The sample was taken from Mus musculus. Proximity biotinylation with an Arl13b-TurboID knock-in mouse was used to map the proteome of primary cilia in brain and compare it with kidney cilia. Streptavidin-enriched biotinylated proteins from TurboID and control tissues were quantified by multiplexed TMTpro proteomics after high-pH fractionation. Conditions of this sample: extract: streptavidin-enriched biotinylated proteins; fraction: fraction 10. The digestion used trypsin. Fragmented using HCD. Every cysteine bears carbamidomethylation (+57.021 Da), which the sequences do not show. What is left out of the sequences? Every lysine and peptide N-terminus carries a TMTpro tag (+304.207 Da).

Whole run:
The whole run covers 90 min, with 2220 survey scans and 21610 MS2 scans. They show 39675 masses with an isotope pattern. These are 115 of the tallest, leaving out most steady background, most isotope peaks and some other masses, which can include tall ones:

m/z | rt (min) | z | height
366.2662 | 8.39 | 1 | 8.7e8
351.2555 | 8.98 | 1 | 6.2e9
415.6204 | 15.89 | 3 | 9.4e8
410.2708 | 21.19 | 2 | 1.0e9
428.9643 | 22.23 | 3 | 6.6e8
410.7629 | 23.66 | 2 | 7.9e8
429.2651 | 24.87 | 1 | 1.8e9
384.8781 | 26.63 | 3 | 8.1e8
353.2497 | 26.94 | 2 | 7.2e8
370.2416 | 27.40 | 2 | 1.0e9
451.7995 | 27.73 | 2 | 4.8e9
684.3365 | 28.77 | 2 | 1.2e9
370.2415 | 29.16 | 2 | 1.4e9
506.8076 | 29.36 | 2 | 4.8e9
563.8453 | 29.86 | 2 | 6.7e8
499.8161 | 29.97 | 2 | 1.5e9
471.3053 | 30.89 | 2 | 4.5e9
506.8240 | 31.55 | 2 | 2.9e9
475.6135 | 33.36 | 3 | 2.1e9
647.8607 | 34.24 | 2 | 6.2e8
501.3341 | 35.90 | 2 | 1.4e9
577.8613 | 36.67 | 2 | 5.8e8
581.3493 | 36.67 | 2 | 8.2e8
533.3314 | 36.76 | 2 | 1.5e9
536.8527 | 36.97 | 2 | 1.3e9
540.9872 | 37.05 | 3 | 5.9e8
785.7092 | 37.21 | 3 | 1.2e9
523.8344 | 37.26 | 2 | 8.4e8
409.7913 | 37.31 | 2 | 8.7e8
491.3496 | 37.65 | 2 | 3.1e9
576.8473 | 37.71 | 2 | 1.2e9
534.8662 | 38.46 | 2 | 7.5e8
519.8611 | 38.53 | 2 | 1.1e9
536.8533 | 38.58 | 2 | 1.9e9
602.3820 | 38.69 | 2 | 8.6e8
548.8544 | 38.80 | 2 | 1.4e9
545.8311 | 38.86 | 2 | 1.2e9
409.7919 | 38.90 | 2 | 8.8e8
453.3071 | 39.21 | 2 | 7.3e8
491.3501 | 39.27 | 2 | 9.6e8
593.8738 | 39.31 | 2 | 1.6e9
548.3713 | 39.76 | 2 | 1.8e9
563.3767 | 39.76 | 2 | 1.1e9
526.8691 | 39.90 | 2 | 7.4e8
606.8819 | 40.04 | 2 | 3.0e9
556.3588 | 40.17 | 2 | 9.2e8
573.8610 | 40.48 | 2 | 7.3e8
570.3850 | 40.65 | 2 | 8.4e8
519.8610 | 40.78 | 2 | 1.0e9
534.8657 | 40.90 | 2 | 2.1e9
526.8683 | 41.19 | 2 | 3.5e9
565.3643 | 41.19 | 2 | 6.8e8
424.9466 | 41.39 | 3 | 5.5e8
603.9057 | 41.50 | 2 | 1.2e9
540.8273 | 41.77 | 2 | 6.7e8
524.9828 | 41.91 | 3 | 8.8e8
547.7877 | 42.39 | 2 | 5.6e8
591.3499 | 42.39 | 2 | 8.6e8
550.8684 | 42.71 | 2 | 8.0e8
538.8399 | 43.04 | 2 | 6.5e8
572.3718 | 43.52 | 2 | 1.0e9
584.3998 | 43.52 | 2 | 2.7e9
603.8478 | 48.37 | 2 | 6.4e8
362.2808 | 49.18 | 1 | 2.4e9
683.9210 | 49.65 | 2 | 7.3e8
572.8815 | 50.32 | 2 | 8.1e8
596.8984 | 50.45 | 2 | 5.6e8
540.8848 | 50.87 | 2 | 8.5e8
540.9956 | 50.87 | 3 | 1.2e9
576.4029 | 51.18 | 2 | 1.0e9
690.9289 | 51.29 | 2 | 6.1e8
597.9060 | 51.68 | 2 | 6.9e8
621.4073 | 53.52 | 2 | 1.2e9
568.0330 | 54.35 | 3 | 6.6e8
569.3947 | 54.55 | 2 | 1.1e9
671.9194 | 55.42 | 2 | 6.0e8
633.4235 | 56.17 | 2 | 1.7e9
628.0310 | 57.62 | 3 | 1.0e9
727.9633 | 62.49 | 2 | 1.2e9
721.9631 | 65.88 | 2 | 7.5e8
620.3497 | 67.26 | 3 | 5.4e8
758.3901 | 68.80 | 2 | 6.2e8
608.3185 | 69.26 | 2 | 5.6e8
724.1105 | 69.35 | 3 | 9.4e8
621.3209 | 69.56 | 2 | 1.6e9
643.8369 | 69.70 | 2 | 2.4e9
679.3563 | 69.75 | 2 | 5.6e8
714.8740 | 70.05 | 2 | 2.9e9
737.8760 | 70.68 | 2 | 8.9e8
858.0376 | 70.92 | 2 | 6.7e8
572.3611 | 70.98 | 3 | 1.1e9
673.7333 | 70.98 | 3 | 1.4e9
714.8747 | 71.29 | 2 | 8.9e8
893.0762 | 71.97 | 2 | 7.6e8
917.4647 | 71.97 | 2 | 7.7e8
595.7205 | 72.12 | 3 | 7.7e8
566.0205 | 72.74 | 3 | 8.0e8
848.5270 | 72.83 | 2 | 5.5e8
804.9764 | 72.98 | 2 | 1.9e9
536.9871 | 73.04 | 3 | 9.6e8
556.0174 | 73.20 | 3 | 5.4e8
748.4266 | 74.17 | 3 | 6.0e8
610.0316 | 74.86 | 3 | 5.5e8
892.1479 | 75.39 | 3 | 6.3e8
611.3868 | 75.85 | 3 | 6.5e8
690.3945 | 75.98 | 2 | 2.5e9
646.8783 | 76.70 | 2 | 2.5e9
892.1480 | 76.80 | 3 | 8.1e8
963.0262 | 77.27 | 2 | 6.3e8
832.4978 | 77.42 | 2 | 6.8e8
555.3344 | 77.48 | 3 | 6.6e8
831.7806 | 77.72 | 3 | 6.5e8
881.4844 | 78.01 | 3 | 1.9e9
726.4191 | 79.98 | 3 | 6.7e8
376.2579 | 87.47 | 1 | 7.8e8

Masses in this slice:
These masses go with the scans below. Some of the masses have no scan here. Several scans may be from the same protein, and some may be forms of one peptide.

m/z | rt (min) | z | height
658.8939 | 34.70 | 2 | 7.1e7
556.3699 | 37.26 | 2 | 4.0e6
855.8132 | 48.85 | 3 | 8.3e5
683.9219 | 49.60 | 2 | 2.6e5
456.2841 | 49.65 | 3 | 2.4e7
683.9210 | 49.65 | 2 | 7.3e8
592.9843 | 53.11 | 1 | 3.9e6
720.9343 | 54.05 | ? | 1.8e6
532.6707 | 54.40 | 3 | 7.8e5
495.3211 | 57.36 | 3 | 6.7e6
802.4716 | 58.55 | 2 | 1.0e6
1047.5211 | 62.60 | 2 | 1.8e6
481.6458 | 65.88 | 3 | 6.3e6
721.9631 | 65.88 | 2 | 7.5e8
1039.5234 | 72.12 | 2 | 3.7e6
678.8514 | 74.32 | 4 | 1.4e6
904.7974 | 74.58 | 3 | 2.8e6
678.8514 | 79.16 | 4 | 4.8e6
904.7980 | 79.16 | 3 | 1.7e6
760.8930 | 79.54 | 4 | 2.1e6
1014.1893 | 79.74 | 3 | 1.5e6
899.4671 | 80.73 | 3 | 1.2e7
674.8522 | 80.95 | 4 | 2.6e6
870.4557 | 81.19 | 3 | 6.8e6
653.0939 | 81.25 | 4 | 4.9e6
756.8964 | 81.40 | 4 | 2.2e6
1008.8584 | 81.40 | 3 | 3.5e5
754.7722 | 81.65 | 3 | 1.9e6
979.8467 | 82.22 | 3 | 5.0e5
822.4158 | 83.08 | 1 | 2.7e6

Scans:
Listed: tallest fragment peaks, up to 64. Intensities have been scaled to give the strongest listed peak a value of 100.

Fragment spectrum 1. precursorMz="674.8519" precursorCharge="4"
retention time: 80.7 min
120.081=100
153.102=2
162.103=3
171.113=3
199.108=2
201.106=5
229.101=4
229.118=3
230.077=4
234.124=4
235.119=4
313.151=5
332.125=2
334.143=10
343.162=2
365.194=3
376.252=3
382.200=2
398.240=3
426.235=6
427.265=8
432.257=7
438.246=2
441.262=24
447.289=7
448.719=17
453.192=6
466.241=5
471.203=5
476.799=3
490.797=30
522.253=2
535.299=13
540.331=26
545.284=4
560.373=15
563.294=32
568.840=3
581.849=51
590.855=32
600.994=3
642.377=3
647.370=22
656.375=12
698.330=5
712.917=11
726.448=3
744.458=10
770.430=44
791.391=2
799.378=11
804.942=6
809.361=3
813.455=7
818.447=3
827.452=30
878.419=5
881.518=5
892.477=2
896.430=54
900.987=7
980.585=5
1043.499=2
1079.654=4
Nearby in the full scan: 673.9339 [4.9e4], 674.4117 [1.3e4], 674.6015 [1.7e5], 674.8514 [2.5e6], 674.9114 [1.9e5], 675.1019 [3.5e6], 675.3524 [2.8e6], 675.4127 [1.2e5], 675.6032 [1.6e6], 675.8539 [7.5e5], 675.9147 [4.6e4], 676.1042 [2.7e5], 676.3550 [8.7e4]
Potential peptides:
#1 AALPSHVVTMLDNFPTNLHPMS, probability 0.99
Protein: Citrate synthase, mitochondrial (Cs, Q9CZU6)
Peak labels:
immonium F 120.081
y8 896.430
b9-H2O++ 581.849
b12++ 770.430
b9++ 590.855
int(PTNLH) 563.294
b13++ 827.452
b7++ 490.797
b8++ 540.331
b6++ 441.262
b10-H2O++ 647.370
y8++ 448.719
b3 560.373
b10++ 656.375
b11++ 712.917
y7 799.378
y3 334.143
b5 744.458
b2 447.289
b6-H2O++ 432.257
b14++ 900.987
int(PTNL) 426.235
y4-H2O 453.192
y4 471.203
y8-H2O 878.419
b6 881.518
b7 980.585
int(PTN) 313.151
int(TNLH) 466.241
int(PM-CO) 201.106
y6 698.330
int(HP) 235.119
int(PM) 229.101
b8 1079.654
int(DN) 230.077
b5-H2O 726.448
b13-H2O++ 818.447
int(NLH) 365.194
b1 376.252
int(LD) 229.118
int(PT-CO) 171.113
int(LDN) 343.162
y9 1043.499
b14-NH3++ 892.477
int(PT) 199.108
y9++ 522.253

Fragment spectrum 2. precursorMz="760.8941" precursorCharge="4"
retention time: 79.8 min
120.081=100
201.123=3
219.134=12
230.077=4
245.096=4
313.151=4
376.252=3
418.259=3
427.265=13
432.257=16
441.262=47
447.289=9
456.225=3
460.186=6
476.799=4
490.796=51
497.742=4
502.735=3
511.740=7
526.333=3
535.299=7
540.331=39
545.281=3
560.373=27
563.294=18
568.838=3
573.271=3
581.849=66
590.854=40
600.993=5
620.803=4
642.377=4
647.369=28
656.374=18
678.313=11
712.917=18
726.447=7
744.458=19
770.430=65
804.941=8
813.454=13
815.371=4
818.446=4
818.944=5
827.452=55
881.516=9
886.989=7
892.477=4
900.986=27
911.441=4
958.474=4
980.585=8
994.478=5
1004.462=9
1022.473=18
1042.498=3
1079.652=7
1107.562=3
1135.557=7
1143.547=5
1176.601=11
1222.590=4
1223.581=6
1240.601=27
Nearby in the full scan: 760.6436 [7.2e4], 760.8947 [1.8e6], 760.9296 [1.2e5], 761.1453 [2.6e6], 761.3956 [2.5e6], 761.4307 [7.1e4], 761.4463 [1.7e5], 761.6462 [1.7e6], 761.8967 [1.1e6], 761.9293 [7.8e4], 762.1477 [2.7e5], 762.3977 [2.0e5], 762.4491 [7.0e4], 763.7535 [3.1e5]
Relative to scan 1, this peptide measures about 344.17 Da heavier. Recurring here: that scan's b8, b8++, b9++, b10++, b11++, b12++, b13++ and b14++. Shifted by that mass: that scan's y3 to 678.313 (y6 here), y4 to 815.371 (y7 here), y6 to 1042.498 (y9 here), y7 to 1143.547 (y10 here), y8 to 1240.601 (y11 here).
Potential peptides:
#1 AALPSHVVTMLDNFPTNLHPM[+15.9949]SQLS, probability 0.75
#2 AALPSHVVTMLDNFPTNLHP[+15.9949]MSQLS, probability 0.20
Protein: Citrate synthase, mitochondrial (Cs, Q9CZU6)
Peak labels (top candidate):
immonium F 120.081
b9-H2O++ 581.849
b12++ 770.430
b13++ 827.452
b7++ 490.796
b6++ 441.262
b9++ 590.854
b8++ 540.331
b10-H2O++ 647.369
y11 1240.601
b14++ 900.986
b3 560.373
b5 744.458
b11++ 712.917
int(PTNLH) 563.294
b10++ 656.374
y18-NH3++ 1022.473
b6-H2O++ 432.257
y2 219.134
y6 678.313
y11-CH4SO 1176.601
b2 447.289
b6 881.516
b7 980.585
b8 1079.652
b5-H2O 726.447
y11-NH3 1223.581
int(PM[+15.9949]SQ) 460.186
b13-NH3++ 818.944
y10 1143.547
y11-H2O 1222.590
int(PM[+15.9949]) 245.096
y11++ 620.803
b13-H2O++ 818.446
b14-NH3++ 892.477
int(DN) 230.077
int(PTN) 313.151
y7 815.371
y9 1042.498
b1 376.252
y2-H2O 201.123
int(PM[+15.9949]SQL) 573.271

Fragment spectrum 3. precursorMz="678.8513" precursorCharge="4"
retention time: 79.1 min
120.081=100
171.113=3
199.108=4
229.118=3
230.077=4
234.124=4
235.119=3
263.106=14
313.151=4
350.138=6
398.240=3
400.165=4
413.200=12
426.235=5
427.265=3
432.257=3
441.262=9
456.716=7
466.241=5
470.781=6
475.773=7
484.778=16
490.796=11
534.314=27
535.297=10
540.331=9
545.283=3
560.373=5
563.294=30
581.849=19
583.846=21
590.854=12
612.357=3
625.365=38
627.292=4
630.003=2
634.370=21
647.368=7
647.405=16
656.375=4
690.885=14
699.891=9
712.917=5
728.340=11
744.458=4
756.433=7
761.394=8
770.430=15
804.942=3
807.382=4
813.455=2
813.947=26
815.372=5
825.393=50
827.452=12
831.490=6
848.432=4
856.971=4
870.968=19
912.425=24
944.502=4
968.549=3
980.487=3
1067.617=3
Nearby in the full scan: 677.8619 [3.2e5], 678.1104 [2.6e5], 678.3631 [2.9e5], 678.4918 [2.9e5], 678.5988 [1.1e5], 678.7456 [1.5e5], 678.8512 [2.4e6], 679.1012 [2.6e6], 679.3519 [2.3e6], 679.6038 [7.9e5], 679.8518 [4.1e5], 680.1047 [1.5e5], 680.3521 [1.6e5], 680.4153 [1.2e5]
Compared with scan 1, this peptide measures about 16.00 Da heavier. The peaks in common include that scan's b6++, b7++, b8++, b9++, b10++, b11++, b12++ and b13++. Shifted by that mass, divided by the ion's charge: scan 1's y3 to 350.138, y7 to 815.372, y8 to 912.425, y8++ to 456.716.
Potential peptides:
#1 AALPSHVVTMLDNFPTNLHPM[+15.9949]S, probability 0.70
#2 AALPSHVVTMLDNFPTNLHP[+15.9949]MS, probability 0.25
Protein: Citrate synthase, mitochondrial (Cs, Q9CZU6)
Peak labels (top candidate):
immonium F 120.081
int(PTNLH) 563.294
y8 912.425
b9-H2O++ 581.849
b12++ 770.430
b13++ 827.452
b9++ 590.854
b7++ 490.796
b8++ 540.331
b6++ 441.262
y8++ 456.716
b10-H2O++ 647.368
y3 350.138
b3 560.373
y7 815.372
int(PTNL) 426.235
b11++ 712.917
int(TNLH) 466.241
b10++ 656.375
b5 744.458
int(PTN) 313.151
y8-CH4SO 848.432
b6-H2O++ 432.257

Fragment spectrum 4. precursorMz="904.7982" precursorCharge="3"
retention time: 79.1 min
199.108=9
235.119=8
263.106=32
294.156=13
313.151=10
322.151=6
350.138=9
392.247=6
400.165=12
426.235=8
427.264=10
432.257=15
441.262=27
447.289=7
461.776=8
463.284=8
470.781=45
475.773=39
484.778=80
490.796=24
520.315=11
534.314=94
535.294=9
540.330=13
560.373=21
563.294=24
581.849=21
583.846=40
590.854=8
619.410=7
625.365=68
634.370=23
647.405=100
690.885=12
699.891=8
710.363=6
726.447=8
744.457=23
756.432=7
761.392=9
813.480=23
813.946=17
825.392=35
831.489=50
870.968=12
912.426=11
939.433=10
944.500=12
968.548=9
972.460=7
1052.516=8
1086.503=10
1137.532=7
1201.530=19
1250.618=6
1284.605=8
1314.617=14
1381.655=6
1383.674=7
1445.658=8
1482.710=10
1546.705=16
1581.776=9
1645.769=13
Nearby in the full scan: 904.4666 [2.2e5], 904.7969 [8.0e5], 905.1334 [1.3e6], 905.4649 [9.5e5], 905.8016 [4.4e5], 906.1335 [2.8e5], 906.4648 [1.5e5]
Against scan 1, the neutral mass is about 15.99 Da heavier. Shared peaks include scan 1's b2, b3, b5, b6++, b7++, b8++ and b9++. Shifted by that mass: that scan's y3 to 350.138, y8 to 912.426.
Potential peptides:
#1 AALPSHVVTMLDNFPTNLHPM[+15.9949]S, probability 0.60
#2 AALPSHVVTMLDNFPTNLHP[+15.9949]MS, probability 0.20
#3 anything else, probability 0.20
Protein: Citrate synthase, mitochondrial (Cs, Q9CZU6), if the peptide is right
Peak labels (top candidate):
b6++ 441.262
b7++ 490.796
b5 744.457
b3 560.373
b9-H2O++ 581.849
b6-H2O++ 432.257
b8++ 540.330
y8 912.426
y3 350.138
b9++ 590.854
b5-H2O 726.447
b2 447.289

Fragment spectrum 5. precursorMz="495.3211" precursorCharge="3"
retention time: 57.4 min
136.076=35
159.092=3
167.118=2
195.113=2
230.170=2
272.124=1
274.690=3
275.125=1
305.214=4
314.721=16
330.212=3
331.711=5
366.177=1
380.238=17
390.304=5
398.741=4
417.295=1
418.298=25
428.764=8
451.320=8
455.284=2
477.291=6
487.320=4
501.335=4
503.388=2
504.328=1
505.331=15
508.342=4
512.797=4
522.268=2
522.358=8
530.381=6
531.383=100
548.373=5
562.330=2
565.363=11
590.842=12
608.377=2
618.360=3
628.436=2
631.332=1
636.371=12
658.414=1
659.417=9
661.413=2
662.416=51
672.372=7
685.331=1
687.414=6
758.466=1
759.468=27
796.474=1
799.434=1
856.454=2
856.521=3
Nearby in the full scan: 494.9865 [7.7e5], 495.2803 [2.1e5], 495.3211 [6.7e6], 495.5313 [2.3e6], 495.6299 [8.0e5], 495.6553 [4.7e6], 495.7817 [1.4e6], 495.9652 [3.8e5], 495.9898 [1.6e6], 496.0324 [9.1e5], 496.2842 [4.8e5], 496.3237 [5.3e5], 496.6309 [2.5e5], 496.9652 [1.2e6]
Potential peptides:
#1 LLPPPPGGK, probability 0.99
Protein: Adaptin ear-binding coat-associated protein 1 (Necap1, Q9CR95) (or a close relative)
Peak labels:
b2 531.383
y4 662.416
y5 759.468
b1 418.298
y5++ 380.238
y3 565.363
y1 451.320
y6++ 428.764
y7++ 477.291
y4++ 331.711
a1 390.304
tag ion 305.214
y2 508.342
y6 856.521
int(PP) 195.113
a2 503.388
b3 628.436
int(PP-CO) 167.118

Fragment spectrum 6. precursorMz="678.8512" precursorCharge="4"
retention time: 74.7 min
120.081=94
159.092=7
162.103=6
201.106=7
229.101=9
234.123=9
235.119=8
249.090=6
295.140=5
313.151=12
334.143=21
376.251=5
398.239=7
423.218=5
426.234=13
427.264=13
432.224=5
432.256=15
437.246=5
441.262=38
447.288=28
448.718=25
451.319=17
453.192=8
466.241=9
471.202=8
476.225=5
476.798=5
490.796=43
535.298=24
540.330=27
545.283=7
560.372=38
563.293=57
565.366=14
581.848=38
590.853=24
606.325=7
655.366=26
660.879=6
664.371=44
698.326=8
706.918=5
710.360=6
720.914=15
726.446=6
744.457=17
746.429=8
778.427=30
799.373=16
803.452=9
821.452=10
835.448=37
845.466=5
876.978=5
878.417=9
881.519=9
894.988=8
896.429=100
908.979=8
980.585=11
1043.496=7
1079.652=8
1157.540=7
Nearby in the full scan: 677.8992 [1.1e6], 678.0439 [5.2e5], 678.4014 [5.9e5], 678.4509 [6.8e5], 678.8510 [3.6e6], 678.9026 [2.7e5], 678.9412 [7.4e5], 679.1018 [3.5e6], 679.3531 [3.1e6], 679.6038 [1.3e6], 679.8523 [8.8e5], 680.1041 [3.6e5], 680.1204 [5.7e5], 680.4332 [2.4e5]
Compared with scan 1, the neutral mass is about 16.00 Da heavier. The peaks in common include scan 1's b9++, y3, y4, y6, y7, y8, y8++ and y9. Moved by the same mass, divided by the ion's charge: that scan's b10++ to 664.371, b11++ to 720.914, b12++ to 778.427, b13++ to 835.448, b14++ to 908.979.
Potential peptides:
#1 AALPSHVVTM[+15.9949]LDNFPTNLHPMS, probability 0.99
Protein: Citrate synthase, mitochondrial (Cs, Q9CZU6)
Peak labels:
y8 896.429
immonium F 120.081
int(PTNLH) 563.293
b10++ 664.371
b7++ 490.796
b3 560.372
b6++ 441.262
b9-H2O++ 581.848
b13++ 835.448
b12++ 778.427
b2 447.288
b8++ 540.330
b10-H2O++ 655.366
y8++ 448.718
b9++ 590.853
y3 334.143
b5 744.457
y7 799.373
b11++ 720.914
b6-H2O++ 432.256
int(PTNL) 426.234
int(PTN) 313.151
b7 980.585
y8-H2O 878.417
int(PM) 229.101
b6 881.519
int(TNLH) 466.241
b14++ 908.979
y4 471.202
b8 1079.652
int(HP) 235.119
y4-H2O 453.192
y6 698.326
y10 1157.540
int(PM-CO) 201.106
y9 1043.496
b5-H2O 726.446
int(TM[+15.9949]) 249.090
b1 376.251
int(PTN-H2O) 295.140

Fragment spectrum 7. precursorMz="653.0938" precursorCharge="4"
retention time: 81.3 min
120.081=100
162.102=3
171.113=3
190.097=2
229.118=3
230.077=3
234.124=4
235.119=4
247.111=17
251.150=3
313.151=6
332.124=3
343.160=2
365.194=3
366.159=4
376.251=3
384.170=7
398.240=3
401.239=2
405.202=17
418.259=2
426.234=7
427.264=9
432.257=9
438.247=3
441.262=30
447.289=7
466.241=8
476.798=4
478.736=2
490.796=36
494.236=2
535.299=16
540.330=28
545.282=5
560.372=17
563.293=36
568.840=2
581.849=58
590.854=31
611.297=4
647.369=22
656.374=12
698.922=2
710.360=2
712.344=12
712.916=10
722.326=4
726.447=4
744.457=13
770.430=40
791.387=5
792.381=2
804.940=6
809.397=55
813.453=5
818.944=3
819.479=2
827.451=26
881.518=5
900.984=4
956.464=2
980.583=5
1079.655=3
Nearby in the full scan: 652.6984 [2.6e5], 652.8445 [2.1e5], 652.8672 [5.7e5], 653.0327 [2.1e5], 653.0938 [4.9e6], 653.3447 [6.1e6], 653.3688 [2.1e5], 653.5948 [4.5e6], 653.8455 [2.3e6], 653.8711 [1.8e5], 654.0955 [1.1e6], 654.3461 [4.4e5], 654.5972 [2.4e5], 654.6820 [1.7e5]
Relative to scan 1, the neutral mass is about 87.03 Da lighter. Shared peaks include scan 1's b8, b8++, b9++, b10++, b11++, b12++, b13++ and b14++. Moved by the same mass: that scan's y3 to 247.111 (y2 here), y4 to 384.170 (y3 here), y6 to 611.297 (y5 here), y7 to 712.344 (y6 here), y8 to 809.397 (y7 here).
Potential peptides:
#1 AALPSHVVTMLDNFPTNLHPM, probability 0.99
Protein: Citrate synthase, mitochondrial (Cs, Q9CZU6)
Peak labels:
immonium F 120.081
b9-H2O++ 581.849
y7 809.397
b12++ 770.430
int(PTNLH) 563.293
b7++ 490.796
b9++ 590.854
b6++ 441.262
b8++ 540.330
b13++ 827.451
b10-H2O++ 647.369
y7++ 405.202
y2 247.111
b3 560.372
b5 744.457
y6 712.344
b10++ 656.374
b11++ 712.916
b6-H2O++ 432.257
int(TNLH) 466.241
y3 384.170
int(PTNL) 426.234
b2 447.289
int(PTN) 313.151
b7 980.583
b6 881.518
y7-H2O 791.387
int(HP) 235.119
b5-H2O 726.447
b14++ 900.984
y5 611.297
y3-H2O 366.159
int(DN) 230.077
b13-NH3++ 818.944
int(NLH) 365.194
b8 1079.655
b1 376.251
int(LH) 251.150
int(LD) 229.118
y8++ 478.736
y8 956.464
int(LDN) 343.160

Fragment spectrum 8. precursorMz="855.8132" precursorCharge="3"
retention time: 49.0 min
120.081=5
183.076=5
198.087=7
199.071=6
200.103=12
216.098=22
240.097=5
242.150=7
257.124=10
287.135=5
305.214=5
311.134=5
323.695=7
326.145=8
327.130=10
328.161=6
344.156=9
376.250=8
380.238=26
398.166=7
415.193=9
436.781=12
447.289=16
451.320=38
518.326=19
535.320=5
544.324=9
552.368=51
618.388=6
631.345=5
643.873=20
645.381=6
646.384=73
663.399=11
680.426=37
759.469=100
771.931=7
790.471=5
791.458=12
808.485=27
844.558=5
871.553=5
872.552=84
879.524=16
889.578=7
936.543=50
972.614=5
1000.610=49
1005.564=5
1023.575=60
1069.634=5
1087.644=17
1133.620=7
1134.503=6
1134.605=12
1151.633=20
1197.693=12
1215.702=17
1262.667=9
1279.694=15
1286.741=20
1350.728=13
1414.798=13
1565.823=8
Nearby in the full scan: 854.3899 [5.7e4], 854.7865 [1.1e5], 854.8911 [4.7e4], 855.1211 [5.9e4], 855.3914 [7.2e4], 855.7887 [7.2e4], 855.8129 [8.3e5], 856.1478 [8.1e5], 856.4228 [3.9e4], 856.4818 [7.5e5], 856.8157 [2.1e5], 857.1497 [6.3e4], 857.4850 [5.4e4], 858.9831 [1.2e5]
Potential peptides:
#1 AAAQLLQSQAQQSGAQQTK, probability 0.99
Protein: Septin-11 (Septin11, Q8C1B7)
Peak labels:
b5 759.469
b6 872.552
b4 646.384
y7 1023.575
y2 552.368
y6 936.543
b7 1000.610
y1 451.320
y3 680.426
y4 808.485
int(QS) 216.098
y8 1151.633
b10 1286.741
b3 518.326
b8 1087.644
b9 1215.702
y5 879.524
b2 447.289
y9 1279.694
y10 1350.728
b11 1414.798
b9-H2O 1197.693
y4-NH3 791.458
y8-NH3 1134.605
int(AQ) 200.103
y3-NH3 663.399
int(QQ) 257.124
int(QSQ) 344.156
int(QSQA) 415.193
y9-NH3 1262.667
int(QSQ-H2O) 326.145
y12 1565.823
b1 376.250
int(QL) 242.150
int(QS-H2O) 198.087
y8-H2O 1133.620
a4 618.388
int(QAQ) 328.161
tag ion 305.214
y7-H2O 1005.564
b8-H2O 1069.634
y9-H2O++ 631.345
a6 844.558
y4-H2O 790.471
int(SQA) 287.135
a7 972.614

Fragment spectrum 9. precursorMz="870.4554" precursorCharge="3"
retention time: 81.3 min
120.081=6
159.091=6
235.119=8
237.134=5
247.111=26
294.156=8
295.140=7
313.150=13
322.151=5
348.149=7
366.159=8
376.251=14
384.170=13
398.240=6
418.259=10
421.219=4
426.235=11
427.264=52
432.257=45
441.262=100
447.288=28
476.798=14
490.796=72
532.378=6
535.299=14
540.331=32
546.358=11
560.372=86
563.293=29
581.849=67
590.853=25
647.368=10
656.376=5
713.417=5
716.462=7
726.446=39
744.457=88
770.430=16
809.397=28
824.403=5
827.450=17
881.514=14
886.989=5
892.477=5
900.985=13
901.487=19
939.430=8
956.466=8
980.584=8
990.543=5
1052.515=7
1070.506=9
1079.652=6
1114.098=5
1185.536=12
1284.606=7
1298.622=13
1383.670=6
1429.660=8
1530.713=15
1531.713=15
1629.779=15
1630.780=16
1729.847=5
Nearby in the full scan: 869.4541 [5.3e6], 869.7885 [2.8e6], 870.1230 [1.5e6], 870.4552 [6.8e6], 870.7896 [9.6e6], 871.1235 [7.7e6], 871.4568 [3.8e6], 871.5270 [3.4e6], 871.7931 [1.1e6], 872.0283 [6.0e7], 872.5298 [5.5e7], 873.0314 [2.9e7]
The same neutral mass as scan 7, in a different charge state and at about the same time. Shared peaks include that scan's b10++, b12++, b13++, b14++, y2, y3, y7 and y8.
Potential peptides:
#1 AALPSHVVTMLDNFPTNLHPM, probability 0.99
Protein: Citrate synthase, mitochondrial (Cs, Q9CZU6)
Peak labels:
b6++ 441.262
b5 744.457
b3 560.372
b7++ 490.796
b9-H2O++ 581.849
b6-H2O++ 432.257
b5-H2O 726.446
b8++ 540.331
int(PTNLH) 563.293
y7 809.397
b2 447.288
y2 247.111
b9++ 590.853
b14++ iso1 901.487
b13++ 827.450
y14 iso1 1630.780
b12++ 770.430
y13 iso1 1531.713
y14 1629.779
y13 1530.713
b1 376.251
b6 881.514
int(PTN) 313.150
b14++ 900.985
y3 384.170
y11 1298.622
y10 1185.536
int(PTNL) 426.235
b10-H2O++ 647.368
y9 1070.506
y8-NH3 939.430
int(HP) 235.119
y3-H2O 366.159
y12 1429.660
b7 980.584
y8 956.466
int(PTN-H2O) 295.140
a5 716.462
b8 1079.652
immonium F 120.081
a3 532.378
int(PSH) 322.151
b10++ 656.376
b14-NH3++ 892.477
int(HV) 237.134
int(PSHV) 421.219

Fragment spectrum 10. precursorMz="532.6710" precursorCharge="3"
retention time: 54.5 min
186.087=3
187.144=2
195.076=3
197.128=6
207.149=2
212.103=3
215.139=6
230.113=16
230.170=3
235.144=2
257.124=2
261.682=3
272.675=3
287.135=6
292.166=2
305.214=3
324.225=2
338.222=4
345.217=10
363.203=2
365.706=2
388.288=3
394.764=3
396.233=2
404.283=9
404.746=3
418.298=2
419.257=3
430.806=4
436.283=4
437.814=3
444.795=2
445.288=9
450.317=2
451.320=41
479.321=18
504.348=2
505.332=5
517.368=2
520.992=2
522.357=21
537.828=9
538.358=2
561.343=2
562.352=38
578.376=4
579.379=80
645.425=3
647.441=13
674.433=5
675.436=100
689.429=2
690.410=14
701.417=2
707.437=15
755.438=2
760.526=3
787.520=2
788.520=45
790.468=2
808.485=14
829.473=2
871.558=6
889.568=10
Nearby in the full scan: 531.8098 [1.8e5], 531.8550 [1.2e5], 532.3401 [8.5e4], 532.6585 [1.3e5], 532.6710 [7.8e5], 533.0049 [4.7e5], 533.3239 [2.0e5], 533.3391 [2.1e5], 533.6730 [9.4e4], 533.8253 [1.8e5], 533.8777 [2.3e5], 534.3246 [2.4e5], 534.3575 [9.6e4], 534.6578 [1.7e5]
Potential peptides:
#1 VTGIITQGAK, probability 0.99
Protein: EGF-like repeat and discoidin I-like domain-containing protein 3 (Edil3, O35474)
Peak labels:
b4 675.436
y3 579.379
b5 788.520
y1 451.320
b3 562.352
y2 522.357
int(TQ) 230.113
y4 707.437
y5 808.485
y4-NH3 690.410
a4 647.441
b6 889.568
b1 404.283
y8-NH3++ 537.828
int(TQG) 287.135
b6-H2O 871.558
int(IT-H2O) 197.128
int(IT) 215.139
b2 505.332
int(TQ-H2O) 212.103
y2++ 261.682
tag ion 305.214
int(QG) 186.087
a5 760.526
y5++ 404.746
y5-NH3++ 396.233
y2-H2O 504.348
int(IT-CO) 187.144
y5-H2O 790.468
y4-H2O 689.429
int(QGA) 257.124

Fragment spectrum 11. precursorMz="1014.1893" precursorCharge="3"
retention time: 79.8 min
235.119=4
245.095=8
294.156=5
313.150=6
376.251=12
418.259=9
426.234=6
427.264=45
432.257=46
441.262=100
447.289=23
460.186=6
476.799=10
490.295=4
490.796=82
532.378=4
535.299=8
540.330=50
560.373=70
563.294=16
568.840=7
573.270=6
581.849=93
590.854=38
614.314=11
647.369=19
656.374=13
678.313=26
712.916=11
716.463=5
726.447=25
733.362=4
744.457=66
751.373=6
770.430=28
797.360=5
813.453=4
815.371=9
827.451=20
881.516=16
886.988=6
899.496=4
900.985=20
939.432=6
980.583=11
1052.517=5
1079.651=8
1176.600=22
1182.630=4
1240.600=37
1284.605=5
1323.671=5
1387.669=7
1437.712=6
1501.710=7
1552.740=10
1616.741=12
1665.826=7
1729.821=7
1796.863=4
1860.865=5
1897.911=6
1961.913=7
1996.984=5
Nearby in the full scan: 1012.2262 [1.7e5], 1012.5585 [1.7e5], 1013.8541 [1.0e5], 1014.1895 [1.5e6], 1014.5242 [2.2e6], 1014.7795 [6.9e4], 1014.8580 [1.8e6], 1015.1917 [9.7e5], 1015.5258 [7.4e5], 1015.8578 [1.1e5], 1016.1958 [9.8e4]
Relative to scan 6, this peptide measures about 328.17 Da heavier. The peaks in common include that scan's b5, b6, b6++, b7, b7++, b8, b8++ and b9++.
Potential peptides:
#1 AALPSHVVTMLDNFPTNLHPM[+15.9949]SQLS, probability 0.80
#2 AALPSHVVTMLDNFPTNLHP[+15.9949]MSQLS, probability 0.15
Protein: Citrate synthase, mitochondrial (Cs, Q9CZU6)
Peak labels (top candidate):
b6++ 441.262
b9-H2O++ 581.849
b7++ 490.796
b3 560.373
b5 744.457
b8++ 540.330
b6-H2O++ 432.257
b9++ 590.854
y11 1240.600
b12++ 770.430
y6 678.313
b5-H2O 726.447
b2 447.289
y11-CH4SO 1176.600
b13++ 827.451
b14++ 900.985
b10-H2O++ 647.369
b6 881.516
int(PTNLH) 563.294
b10++ 656.374
b1 376.251
y14 1616.741
y6-CH4SO 614.314
b7 980.583
b11++ 712.916
y14-CH4SO 1552.740
y7 815.371
int(PM[+15.9949]) 245.095
b8 1079.651
y15 1729.821
y13 1501.710
y17 1961.913
y12 1387.669
y15-CH4SO 1665.826
y17-CH4SO 1897.911
int(PTN) 313.150
y7-CH4SO 751.373
int(PM[+15.9949]SQL) 573.270
int(PM[+15.9949]SQ) 460.186
int(PTNL) 426.234
y13-CH4SO 1437.712
y18-CH4SO 1996.984
y12-CH4SO 1323.671
y7-H2O 797.360
a5 716.463
y16 1860.865
a3 532.378
int(HP) 235.119
y16-CH4SO 1796.863

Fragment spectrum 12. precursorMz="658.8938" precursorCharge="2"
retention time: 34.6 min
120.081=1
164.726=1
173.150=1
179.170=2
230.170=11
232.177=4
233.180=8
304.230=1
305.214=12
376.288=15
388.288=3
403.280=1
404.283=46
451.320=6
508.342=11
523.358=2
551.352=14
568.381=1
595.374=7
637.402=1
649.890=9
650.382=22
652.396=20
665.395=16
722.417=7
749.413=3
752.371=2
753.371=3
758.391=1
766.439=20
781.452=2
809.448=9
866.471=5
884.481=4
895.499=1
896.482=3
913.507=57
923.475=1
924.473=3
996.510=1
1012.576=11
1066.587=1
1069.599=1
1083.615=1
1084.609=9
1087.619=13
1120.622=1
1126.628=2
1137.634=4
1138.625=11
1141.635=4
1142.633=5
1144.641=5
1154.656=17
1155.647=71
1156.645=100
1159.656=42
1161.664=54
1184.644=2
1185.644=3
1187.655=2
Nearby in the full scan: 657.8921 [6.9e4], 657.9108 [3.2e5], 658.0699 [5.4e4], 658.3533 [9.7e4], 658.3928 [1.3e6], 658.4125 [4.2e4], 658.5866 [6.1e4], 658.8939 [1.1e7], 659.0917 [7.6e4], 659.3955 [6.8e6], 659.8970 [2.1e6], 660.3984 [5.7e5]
Potential peptides:
#1 VFNGSGK, probability 0.99
Protein: V-type proton ATPase subunit B, brain isoform (Atp6v1b2, P62814)
Peak labels:
y6 913.507
b1 404.283
prec-NH3++ 650.382
y5 766.439
y4 652.396
b3 665.395
a1 376.288
b2 551.352
tag ion 305.214
y2 508.342
prec-H2O++ 649.890
b5 809.448
b4 722.417
y3 595.374
y1 451.320
b6 866.471
y6-NH3 896.482
y5-NH3 749.413
a5 781.452
a2 523.358
a3 637.402
y6-H2O 895.499
immonium F 120.081

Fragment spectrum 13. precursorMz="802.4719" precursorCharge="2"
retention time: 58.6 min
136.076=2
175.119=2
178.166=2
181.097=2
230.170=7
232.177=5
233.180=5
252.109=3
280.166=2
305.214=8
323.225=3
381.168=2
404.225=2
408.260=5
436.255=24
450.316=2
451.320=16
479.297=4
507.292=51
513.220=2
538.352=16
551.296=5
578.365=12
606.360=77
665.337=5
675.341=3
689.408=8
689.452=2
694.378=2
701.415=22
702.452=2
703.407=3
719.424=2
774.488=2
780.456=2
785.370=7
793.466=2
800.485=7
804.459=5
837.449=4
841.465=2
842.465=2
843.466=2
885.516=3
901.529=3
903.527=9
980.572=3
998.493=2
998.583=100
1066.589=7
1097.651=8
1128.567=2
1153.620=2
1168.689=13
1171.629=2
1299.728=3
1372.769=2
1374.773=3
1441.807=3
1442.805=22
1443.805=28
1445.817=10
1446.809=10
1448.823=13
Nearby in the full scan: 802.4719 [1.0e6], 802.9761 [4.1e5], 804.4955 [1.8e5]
Potential peptides:
#1 MAVPTVYSK, probability 0.99
Protein: Malonate--CoA ligase ACSF3, mitochondrial (Acsf3, Q3URE1)
Peak labels:
y6 998.583
b3 606.360
b2 507.292
b1 436.255
y3 701.415
y2 538.352
y1 451.320
y8 1168.689
a3 578.365
b6 903.527
y7 1097.651
tag ion 305.214
y4 800.485
b7 1066.589
b5 804.459
a1 408.260
a2 479.297
y5 901.529
b4 703.407
y6-H2O 980.572
b6-H2O 885.516
prec-H2O++ 793.466
b8 1153.620
immonium Y 136.076

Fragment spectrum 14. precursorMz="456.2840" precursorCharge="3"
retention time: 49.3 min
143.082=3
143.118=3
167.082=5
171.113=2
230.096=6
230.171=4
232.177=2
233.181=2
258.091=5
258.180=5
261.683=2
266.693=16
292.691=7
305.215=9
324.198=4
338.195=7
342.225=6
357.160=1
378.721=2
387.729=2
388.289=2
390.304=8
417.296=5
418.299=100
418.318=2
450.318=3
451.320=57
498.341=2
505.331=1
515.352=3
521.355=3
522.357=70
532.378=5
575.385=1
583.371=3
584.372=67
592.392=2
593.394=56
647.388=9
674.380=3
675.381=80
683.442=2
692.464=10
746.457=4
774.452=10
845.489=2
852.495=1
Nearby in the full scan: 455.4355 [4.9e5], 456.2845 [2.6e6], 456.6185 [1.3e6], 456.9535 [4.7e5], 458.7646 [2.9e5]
Potential peptides:
#1 LPCVAAK, probability 0.99
Protein: Citrate synthase, mitochondrial (Cs, Q9CZU6)
Peak labels:
b1 418.299
b3 675.381
y2 522.357
y1 451.320
y3 593.394
y4 692.464
b4 774.452
a3 647.388
tag ion 305.215
a1 390.304
int(PC-CO) 230.096
int(PC) 258.091
a4 746.457
int(AA) 143.082
int(VA-CO) 143.118
b2 515.352
y2++ 261.683
int(VA) 171.113
b5 845.489
int(PCV) 357.160
y2-NH3 505.331
y3-H2O 575.385
y5 852.495

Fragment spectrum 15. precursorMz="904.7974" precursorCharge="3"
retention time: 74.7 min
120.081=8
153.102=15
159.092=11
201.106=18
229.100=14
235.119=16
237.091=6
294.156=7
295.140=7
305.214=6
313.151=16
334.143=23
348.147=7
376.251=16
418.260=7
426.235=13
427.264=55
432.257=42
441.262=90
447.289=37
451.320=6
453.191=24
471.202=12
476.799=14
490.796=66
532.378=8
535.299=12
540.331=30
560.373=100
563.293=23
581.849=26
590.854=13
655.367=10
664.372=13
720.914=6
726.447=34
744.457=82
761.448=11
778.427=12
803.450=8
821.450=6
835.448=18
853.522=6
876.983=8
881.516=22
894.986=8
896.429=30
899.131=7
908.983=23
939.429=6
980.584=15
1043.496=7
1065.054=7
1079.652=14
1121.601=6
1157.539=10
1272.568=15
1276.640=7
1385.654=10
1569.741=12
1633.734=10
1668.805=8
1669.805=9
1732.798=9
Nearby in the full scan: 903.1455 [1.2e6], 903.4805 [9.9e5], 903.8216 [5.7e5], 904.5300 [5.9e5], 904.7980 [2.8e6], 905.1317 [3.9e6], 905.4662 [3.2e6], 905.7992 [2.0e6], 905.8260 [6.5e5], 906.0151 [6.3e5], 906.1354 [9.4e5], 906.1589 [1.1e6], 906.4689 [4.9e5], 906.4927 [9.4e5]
The same neutral mass as scan 6, at another charge and at about the same time. Recurring here: that scan's b12++, b13++, b14++, y3, y4, y8, y9 and y10.
Potential peptides:
#1 AALPSHVVTM[+15.9949]LDNFPTNLHPMS, probability 0.99
Protein: Citrate synthase, mitochondrial (Cs, Q9CZU6)
Peak labels:
b3 560.373
b6++ 441.262
b5 744.457
b7++ 490.796
b6-H2O++ 432.257
b2 447.289
b5-H2O 726.447
y8 896.429
b8++ 540.331
b9-H2O++ 581.849
y4-H2O 453.191
b14++ 908.983
y3 334.143
int(PTNLH) 563.293
b6 881.516
int(PM-CO) 201.106
b13++ 835.448
int(PTN) 313.151
b1 376.251
int(HP) 235.119
y11 1272.568
b7 980.584
int(PM) 229.100
b8 1079.652
int(PTNL) 426.235
b9++ 590.854
b10++ 664.372
y14-CH4SO 1569.741
b12++ 778.427
y4 471.202
b10-H2O++ 655.367
y14 1633.734
y12 1385.654
y10 1157.539
y15-CH4SO iso1 1669.805
y15 1732.798
immonium F 120.081
y15-CH4SO 1668.805
a3 532.378
int(PTN-H2O) 295.140
y9 1043.496
b17++ 1065.054
prec-NH3+++ 899.131
tag ion 305.214
a6 853.522
b18++ 1121.601
b11++ 720.914
y2 237.091

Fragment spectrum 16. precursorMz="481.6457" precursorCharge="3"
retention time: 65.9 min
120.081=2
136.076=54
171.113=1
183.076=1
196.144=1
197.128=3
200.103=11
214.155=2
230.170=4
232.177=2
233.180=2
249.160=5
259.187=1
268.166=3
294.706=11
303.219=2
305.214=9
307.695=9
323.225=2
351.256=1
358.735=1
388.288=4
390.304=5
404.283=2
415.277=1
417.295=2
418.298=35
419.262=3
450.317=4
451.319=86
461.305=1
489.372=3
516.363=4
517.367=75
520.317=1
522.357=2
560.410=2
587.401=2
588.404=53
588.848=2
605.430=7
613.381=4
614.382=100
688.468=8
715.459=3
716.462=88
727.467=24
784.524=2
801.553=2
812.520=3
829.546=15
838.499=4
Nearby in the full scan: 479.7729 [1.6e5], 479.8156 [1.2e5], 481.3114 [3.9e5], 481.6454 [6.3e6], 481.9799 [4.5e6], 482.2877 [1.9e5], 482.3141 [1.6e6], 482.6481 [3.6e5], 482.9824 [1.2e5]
Potential peptides:
#1 LVAQLYK, probability 0.99
Protein: Citrate synthase, mitochondrial (Cs, Q9CZU6)
Peak labels:
y2 614.382
b4 716.462
y1 451.319
b2 517.367
immonium Y 136.076
b3 588.404
b1 418.298
y3 727.467
b5 829.546
int(AQ) 200.103
y2++ 307.695
tag ion 305.214
a4 688.468
a1 390.304
y4-NH3 838.499
b5-NH3 812.520
a2 489.372
a3 560.410
a5 801.553
int(VA) 171.113

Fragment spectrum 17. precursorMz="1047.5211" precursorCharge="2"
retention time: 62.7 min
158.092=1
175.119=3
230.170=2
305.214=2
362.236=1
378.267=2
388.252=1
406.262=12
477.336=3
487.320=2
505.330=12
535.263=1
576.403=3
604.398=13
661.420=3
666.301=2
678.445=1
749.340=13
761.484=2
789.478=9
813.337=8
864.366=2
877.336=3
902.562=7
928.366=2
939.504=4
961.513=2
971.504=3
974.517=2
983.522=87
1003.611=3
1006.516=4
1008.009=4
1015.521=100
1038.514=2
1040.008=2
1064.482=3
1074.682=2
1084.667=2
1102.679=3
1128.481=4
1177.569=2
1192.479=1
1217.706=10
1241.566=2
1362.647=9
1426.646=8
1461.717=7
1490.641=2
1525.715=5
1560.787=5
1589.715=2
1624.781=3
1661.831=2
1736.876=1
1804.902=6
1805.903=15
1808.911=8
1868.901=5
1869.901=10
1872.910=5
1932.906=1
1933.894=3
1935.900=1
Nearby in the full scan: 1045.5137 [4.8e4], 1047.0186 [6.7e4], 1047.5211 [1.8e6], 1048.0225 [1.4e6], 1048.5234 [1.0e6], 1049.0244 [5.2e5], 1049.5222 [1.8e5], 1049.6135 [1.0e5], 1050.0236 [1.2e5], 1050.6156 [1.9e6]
Potential peptides:
#1 TVVGQITVDM[+15.9949]M[+15.9949]YGGMR, probability 0.40
#2 TVVGQITVDMM[+15.9949]YGGM[+15.9949]R, probability 0.30
#3 TVVGQITVDM[+15.9949]MYGGM[+15.9949]R, probability 0.30
Protein: Citrate synthase, mitochondrial (Cs, Q9CZU6)
Peak labels (top candidate):
prec-CH4SO++ 1015.521
b3 604.398
b2 505.330
b1 406.262
b9 1217.706
b5 789.478
y7-CH4SO 813.337
y13-CH4SO 1426.646
b6 902.562
y14-CH4SO 1525.715
y10-CH4SO 1128.481
b4 661.420
y15-CH4SO 1624.781
y1 175.119
b7 1003.611
a2 477.336
y7 877.336
a3 576.403
b8 1102.679
y13 1490.641
y11-CH4SO 1241.566
y8-CH4SO 928.366
tag ion 305.214
b2-H2O 487.320
b8-H2O 1084.667
a5 761.484
a1 378.267
y14 1589.715
prec-H2O++ 1038.514
a8 1074.682
y6-CH4SO 666.301
y10 1192.479
y1-NH3 158.092

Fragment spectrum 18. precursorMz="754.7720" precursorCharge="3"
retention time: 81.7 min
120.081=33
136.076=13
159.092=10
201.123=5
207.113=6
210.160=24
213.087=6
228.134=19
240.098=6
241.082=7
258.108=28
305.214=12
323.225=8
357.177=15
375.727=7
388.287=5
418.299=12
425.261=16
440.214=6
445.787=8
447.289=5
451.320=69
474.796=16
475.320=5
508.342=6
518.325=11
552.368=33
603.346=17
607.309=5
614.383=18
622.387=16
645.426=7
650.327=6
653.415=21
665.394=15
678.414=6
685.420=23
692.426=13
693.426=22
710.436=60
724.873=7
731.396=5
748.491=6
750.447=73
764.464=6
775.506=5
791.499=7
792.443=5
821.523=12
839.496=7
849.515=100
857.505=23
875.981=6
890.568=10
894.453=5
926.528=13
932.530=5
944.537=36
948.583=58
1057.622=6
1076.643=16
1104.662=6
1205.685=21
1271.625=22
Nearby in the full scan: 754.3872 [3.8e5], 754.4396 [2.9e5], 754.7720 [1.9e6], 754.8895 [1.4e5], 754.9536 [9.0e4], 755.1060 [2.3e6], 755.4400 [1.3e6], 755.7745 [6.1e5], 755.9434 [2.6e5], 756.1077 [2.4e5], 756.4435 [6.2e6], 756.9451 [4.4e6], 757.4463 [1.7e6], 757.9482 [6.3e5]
Potential peptides:
#1 LGFAGVVQEISFGTTK, probability 0.99
Protein: T-complex protein 1 subunit epsilon (Cct5, P80316)
Peak labels:
b6 849.515
b5 750.447
y1 451.320
y4 710.436
b7 948.583
y6 944.537
immonium F 120.081
y2 552.368
int(QE) 258.108
y5 857.505
b4 693.426
b9 1205.685
y3 653.415
int(VQ) 228.134
b8 1076.643
b3 622.387
int(VQE) 357.177
y6-H2O 926.528
y4-H2O 692.426
tag ion 305.214
a6 821.523
b1 418.299
y5-H2O 839.496
y7 1057.622
int(QE-H2O) 240.098
int(IS) 201.123
b2 475.320

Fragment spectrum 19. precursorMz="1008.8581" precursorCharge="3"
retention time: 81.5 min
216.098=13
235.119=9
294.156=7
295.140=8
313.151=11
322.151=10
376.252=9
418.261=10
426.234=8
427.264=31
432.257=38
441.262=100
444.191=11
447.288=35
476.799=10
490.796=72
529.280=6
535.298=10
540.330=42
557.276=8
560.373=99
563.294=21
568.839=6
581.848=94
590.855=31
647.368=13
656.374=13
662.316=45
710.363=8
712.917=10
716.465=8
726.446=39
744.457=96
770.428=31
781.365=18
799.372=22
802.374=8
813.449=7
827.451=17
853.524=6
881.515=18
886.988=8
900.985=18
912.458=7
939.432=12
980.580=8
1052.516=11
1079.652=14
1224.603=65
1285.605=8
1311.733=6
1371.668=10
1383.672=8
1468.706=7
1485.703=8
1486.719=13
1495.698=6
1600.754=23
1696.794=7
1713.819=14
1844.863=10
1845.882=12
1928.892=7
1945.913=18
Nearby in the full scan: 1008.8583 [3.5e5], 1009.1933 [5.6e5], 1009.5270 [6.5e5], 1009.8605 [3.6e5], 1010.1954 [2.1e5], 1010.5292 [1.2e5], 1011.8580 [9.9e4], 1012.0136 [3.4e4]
Against scan 1, the neutral mass is about 328.17 Da heavier. The peaks in common include that scan's b8, b8++, b9++, b10++, b11++, b12++, b13++ and b14++. Moved by the same mass: scan 1's y3 to 662.316 (y6 here), y4 to 799.372 (y7 here), y8 to 1224.603 (y11 here), y9 to 1371.668 (y12 here).
Potential peptides:
#1 AALPSHVVTMLDNFPTNLHPMSQLS, probability 0.99
Protein: Citrate synthase, mitochondrial (Cs, Q9CZU6)
Peak labels:
b6++ 441.262
b3 560.373
b5 744.457
b9-H2O++ 581.848
b7++ 490.796
y11 1224.603
y6 662.316
b8++ 540.330
b5-H2O 726.446
b6-H2O++ 432.257
b2 447.288
b12++ 770.428
b9++ 590.855
y14 1600.754
y7 799.372
int(PTNLH) 563.294
b6 881.515
y17 1945.913
y7-H2O 781.365
b14++ 900.985
b13++ 827.451
y15 1713.819
b8 1079.652
b10-H2O++ 647.368
y13 iso1 1486.719
b10++ 656.374
int(TN) 216.098
int(PMSQ) 444.191
int(PTN) 313.151
y12 1371.668
y16 1844.863
int(PSH) 322.151
b11++ 712.917
int(HP) 235.119
b1 376.252
y13 1485.703
a5 716.465
int(PMSQL) 557.276
b7 980.580
int(PTNL) 426.234
int(PTN-H2O) 295.140
y15-NH3 1696.794
y8 912.458
y17-NH3 1928.892
a6 853.524
b10 1311.733

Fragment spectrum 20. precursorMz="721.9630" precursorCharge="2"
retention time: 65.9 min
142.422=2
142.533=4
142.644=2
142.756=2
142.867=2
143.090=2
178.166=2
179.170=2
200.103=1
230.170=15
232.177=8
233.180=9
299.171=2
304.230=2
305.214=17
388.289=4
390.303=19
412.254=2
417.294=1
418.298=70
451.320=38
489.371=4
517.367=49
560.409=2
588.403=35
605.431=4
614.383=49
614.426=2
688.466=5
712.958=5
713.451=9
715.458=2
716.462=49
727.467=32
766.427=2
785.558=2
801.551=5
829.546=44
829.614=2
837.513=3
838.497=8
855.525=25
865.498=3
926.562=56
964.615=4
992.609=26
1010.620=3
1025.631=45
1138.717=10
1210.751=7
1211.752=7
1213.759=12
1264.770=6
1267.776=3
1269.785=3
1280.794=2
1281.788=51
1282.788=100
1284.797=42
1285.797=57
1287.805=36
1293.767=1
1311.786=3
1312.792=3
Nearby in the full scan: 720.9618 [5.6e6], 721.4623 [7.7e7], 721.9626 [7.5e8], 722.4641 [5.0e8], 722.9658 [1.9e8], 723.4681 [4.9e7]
The same neutral mass as scan 16, in a different charge state and at about the same time. The peaks in common include scan 16's b1, b2, b3, b4, b5, y1, y2 and y3.
Potential peptides:
#1 LVAQLYK, probability 0.99
Protein: Citrate synthase, mitochondrial (Cs, Q9CZU6)
Peak labels:
b1 418.298
y5 926.562
y2 614.383
b4 716.462
b2 517.367
y6 1025.631
b5 829.546
y1 451.320
b3 588.403
y3 727.467
b6 992.609
y4 855.525
a1 390.303
tag ion 305.214
prec-NH3++ 713.451
y4-NH3 838.497
a4 688.466
a5 801.551
prec-H2O++ 712.958
a6 964.615
a2 489.371
y4-H2O 837.513
a3 560.409
int(VAQ) 299.171
int(VAQL) 412.254
int(AQ) 200.103

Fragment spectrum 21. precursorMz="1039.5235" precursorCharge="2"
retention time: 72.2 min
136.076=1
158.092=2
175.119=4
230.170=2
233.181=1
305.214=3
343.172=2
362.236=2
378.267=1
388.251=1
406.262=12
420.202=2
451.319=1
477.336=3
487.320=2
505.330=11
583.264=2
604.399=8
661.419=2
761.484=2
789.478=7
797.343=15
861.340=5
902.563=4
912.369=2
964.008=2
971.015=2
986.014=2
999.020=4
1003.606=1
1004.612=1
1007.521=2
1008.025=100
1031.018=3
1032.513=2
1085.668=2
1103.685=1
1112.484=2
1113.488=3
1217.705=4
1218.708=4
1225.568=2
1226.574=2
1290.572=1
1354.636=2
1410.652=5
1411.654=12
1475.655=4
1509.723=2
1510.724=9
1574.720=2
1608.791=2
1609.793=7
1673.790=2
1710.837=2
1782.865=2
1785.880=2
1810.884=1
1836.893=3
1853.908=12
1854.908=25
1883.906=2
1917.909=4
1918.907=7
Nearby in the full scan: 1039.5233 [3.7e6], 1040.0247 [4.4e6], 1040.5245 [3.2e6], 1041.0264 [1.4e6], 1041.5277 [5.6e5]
Potential peptides:
#1 TVVGQITVDM[+15.9949]MYGGMR, probability 0.50
#2 TVVGQITVDMM[+15.9949]YGGMR, probability 0.50
Protein: Citrate synthase, mitochondrial (Cs, Q9CZU6)
Peak labels (top candidate):
y7-CH4SO 797.343
b1 406.262
b2 505.330
b3 604.399
b5 789.478
y13-CH4SO 1410.652
y7 861.340
b9 iso1 1218.708
y1 175.119
b6 902.563
b9 1217.705
y10-CH4SO iso1 1113.488
prec-NH3++ 1031.018
tag ion 305.214
a2 477.336
y10-CH4SO 1112.484
b4 661.419
b2-H2O 487.320
y11-CH4SO iso1 1226.574
y14-CH4SO 1509.723
y5 583.264
y4 420.202
y8-CH4SO 912.369
prec-CH4SO++ 1007.521
y11-CH4SO 1225.568
y15-CH4SO 1608.791
y1-NH3 158.092
a5 761.484
immonium Y 136.076
a1 378.267
b7 iso1 1004.612
b7 1003.606

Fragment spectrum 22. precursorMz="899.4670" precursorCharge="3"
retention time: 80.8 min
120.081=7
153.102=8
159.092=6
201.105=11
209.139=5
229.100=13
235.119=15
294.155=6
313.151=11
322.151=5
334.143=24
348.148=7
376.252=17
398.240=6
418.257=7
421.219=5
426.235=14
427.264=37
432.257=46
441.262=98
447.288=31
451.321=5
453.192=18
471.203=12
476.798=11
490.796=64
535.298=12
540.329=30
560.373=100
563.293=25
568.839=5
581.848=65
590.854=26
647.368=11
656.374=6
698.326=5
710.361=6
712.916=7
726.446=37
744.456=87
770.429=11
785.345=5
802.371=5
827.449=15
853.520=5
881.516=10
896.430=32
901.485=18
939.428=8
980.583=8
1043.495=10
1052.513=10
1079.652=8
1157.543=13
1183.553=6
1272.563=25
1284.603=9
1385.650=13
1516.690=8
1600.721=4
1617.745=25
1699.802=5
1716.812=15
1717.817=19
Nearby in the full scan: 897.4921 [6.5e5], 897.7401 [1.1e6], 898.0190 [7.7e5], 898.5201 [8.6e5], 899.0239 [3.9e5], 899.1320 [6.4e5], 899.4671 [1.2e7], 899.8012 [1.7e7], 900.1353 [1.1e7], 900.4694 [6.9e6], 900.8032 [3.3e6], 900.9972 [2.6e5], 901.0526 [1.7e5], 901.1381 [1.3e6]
The same neutral mass as scan 1, in a different charge state and at about the same time. The peaks in common include that scan's b11++, b12++, b13++, y3, y4, y6, y8 and y9.
Potential peptides:
#1 AALPSHVVTMLDNFPTNLHPMS, probability 0.99
Protein: Citrate synthase, mitochondrial (Cs, Q9CZU6)
Peak labels:
b3 560.373
b6++ 441.262
b5 744.456
b9-H2O++ 581.848
b7++ 490.796
b6-H2O++ 432.257
b5-H2O 726.446
y8 896.430
b2 447.288
b8++ 540.329
b9++ 590.854
y11 1272.563
int(PTNLH) 563.293
y14 1617.745
y3 334.143
y15 iso1 1717.817
y4-H2O 453.192
b1 376.252
y15 1716.812
int(HP) 235.119
b13++ 827.449
int(PTNL) 426.235
int(PM) 229.100
y12 1385.650
y10 1157.543
y4 471.203
int(PTN) 313.151
int(PM-CO) 201.105
b12++ 770.429
b10-H2O++ 647.368
y9 1043.495
b6 881.516
b8 1079.652
b7 980.583
y13 1516.690
b11++ 712.916
immonium F 120.081
b10++ 656.374
int(PSHV) 421.219
a6 853.520
int(PSH) 322.151
y6 698.326
y14-NH3 1600.721

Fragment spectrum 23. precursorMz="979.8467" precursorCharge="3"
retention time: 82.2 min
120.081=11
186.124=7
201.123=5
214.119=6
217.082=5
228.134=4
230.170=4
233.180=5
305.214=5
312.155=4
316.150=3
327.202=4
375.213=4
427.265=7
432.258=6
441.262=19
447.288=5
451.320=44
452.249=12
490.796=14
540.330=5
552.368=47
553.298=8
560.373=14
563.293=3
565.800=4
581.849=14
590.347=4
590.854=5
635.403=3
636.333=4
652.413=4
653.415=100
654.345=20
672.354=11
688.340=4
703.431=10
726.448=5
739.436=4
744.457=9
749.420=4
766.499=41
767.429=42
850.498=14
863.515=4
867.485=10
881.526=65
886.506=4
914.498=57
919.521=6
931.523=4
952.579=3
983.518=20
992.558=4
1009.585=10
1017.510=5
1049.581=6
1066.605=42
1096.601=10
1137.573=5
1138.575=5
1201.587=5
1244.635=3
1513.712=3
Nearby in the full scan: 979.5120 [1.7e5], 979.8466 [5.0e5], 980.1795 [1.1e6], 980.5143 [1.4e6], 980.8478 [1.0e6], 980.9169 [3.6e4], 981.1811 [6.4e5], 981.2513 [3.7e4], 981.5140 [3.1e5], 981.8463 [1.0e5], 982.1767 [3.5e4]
Relative to scan 19, the neutral mass is about 87.03 Da lighter. The peaks in common include that scan's b2, b3, b5, b6++, b7++, b8++ and b9++. Shifted by that mass: that scan's y11 to 1137.573 (y10 here), y14 to 1513.712 (y13 here).
Potential peptides:
#1 AALPSHVVTMLDNFPTNLHPMSQL, probability 0.90
Protein: Citrate synthase, mitochondrial (Cs, Q9CZU6)
Peak labels:
b6++ 441.262
b3 560.373
b9-H2O++ 581.849
b7++ 490.796
immonium F 120.081
b5 744.457
b6-H2O++ 432.258
y10 iso1 1138.575
b5-H2O 726.448
tag ion 305.214
b9++ 590.854
b8++ 540.330
y10 1137.573
b2 447.288
y13 1513.712
int(PTNLH) 563.293

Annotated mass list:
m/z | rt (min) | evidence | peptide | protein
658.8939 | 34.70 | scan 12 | VFNGSGK | Atp6v1b2
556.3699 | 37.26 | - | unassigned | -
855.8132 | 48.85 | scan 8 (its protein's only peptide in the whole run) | AAAQLLQSQAQQSGAQQTK | Septin11 (rests on one peptide)
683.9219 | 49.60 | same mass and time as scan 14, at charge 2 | LPCVAAK | Cs
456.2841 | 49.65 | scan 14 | LPCVAAK | Cs
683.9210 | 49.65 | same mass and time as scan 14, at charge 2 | LPCVAAK | Cs
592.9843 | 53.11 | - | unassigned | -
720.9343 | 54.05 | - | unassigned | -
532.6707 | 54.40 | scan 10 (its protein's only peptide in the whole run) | VTGIITQGAK | Edil3 (rests on one peptide)
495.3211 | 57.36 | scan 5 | LLPPPPGGK | Necap1 (or a close relative)
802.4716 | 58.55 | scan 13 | MAVPTVYSK | Acsf3
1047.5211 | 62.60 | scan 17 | TVVGQITVDM[+15.9949]M[+15.9949]YGGMR (site uncertain) | Cs
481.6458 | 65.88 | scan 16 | LVAQLYK | Cs
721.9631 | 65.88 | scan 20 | LVAQLYK | Cs
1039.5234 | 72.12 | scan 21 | TVVGQITVDM[+15.9949]MYGGMR (site uncertain) | Cs
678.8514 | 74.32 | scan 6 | AALPSHVVTM[+15.9949]LDNFPTNLHPMS | Cs
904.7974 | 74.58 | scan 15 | AALPSHVVTM[+15.9949]LDNFPTNLHPMS | Cs
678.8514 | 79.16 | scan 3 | AALPSHVVTMLDNFPTNLHPM[+15.9949]S (site uncertain) | Cs
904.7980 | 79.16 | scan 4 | AALPSHVVTMLDNFPTNLHPM[+15.9949]S (uncertain) | Cs, if the peptide is right
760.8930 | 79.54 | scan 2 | AALPSHVVTMLDNFPTNLHPM[+15.9949]SQLS (site uncertain) | Cs
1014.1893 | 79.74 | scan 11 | AALPSHVVTMLDNFPTNLHPM[+15.9949]SQLS (site uncertain) | Cs
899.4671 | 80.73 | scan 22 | AALPSHVVTMLDNFPTNLHPMS | Cs
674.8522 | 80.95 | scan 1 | AALPSHVVTMLDNFPTNLHPMS | Cs
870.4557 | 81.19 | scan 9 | AALPSHVVTMLDNFPTNLHPM | Cs
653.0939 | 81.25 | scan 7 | AALPSHVVTMLDNFPTNLHPM | Cs
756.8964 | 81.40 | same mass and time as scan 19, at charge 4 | AALPSHVVTMLDNFPTNLHPMSQLS | Cs
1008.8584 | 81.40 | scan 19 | AALPSHVVTMLDNFPTNLHPMSQLS | Cs
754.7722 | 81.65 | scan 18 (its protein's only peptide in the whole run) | LGFAGVVQEISFGTTK | Cct5 (rests on one peptide)
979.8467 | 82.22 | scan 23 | AALPSHVVTMLDNFPTNLHPMSQL | Cs
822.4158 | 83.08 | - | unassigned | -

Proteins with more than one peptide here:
- Scans 1, 2, 3, 6, 7, 9, 11, 14, 15, 16, 17, 19, 20, 21, 22 and 23: 7 peptides of Citrate synthase, mitochondrial (Cs, Q9CZU6). These scans cover residues 58-73, 145-169, 209-215 and 376-382 of its 464 residues. Scan 4 may belong here too.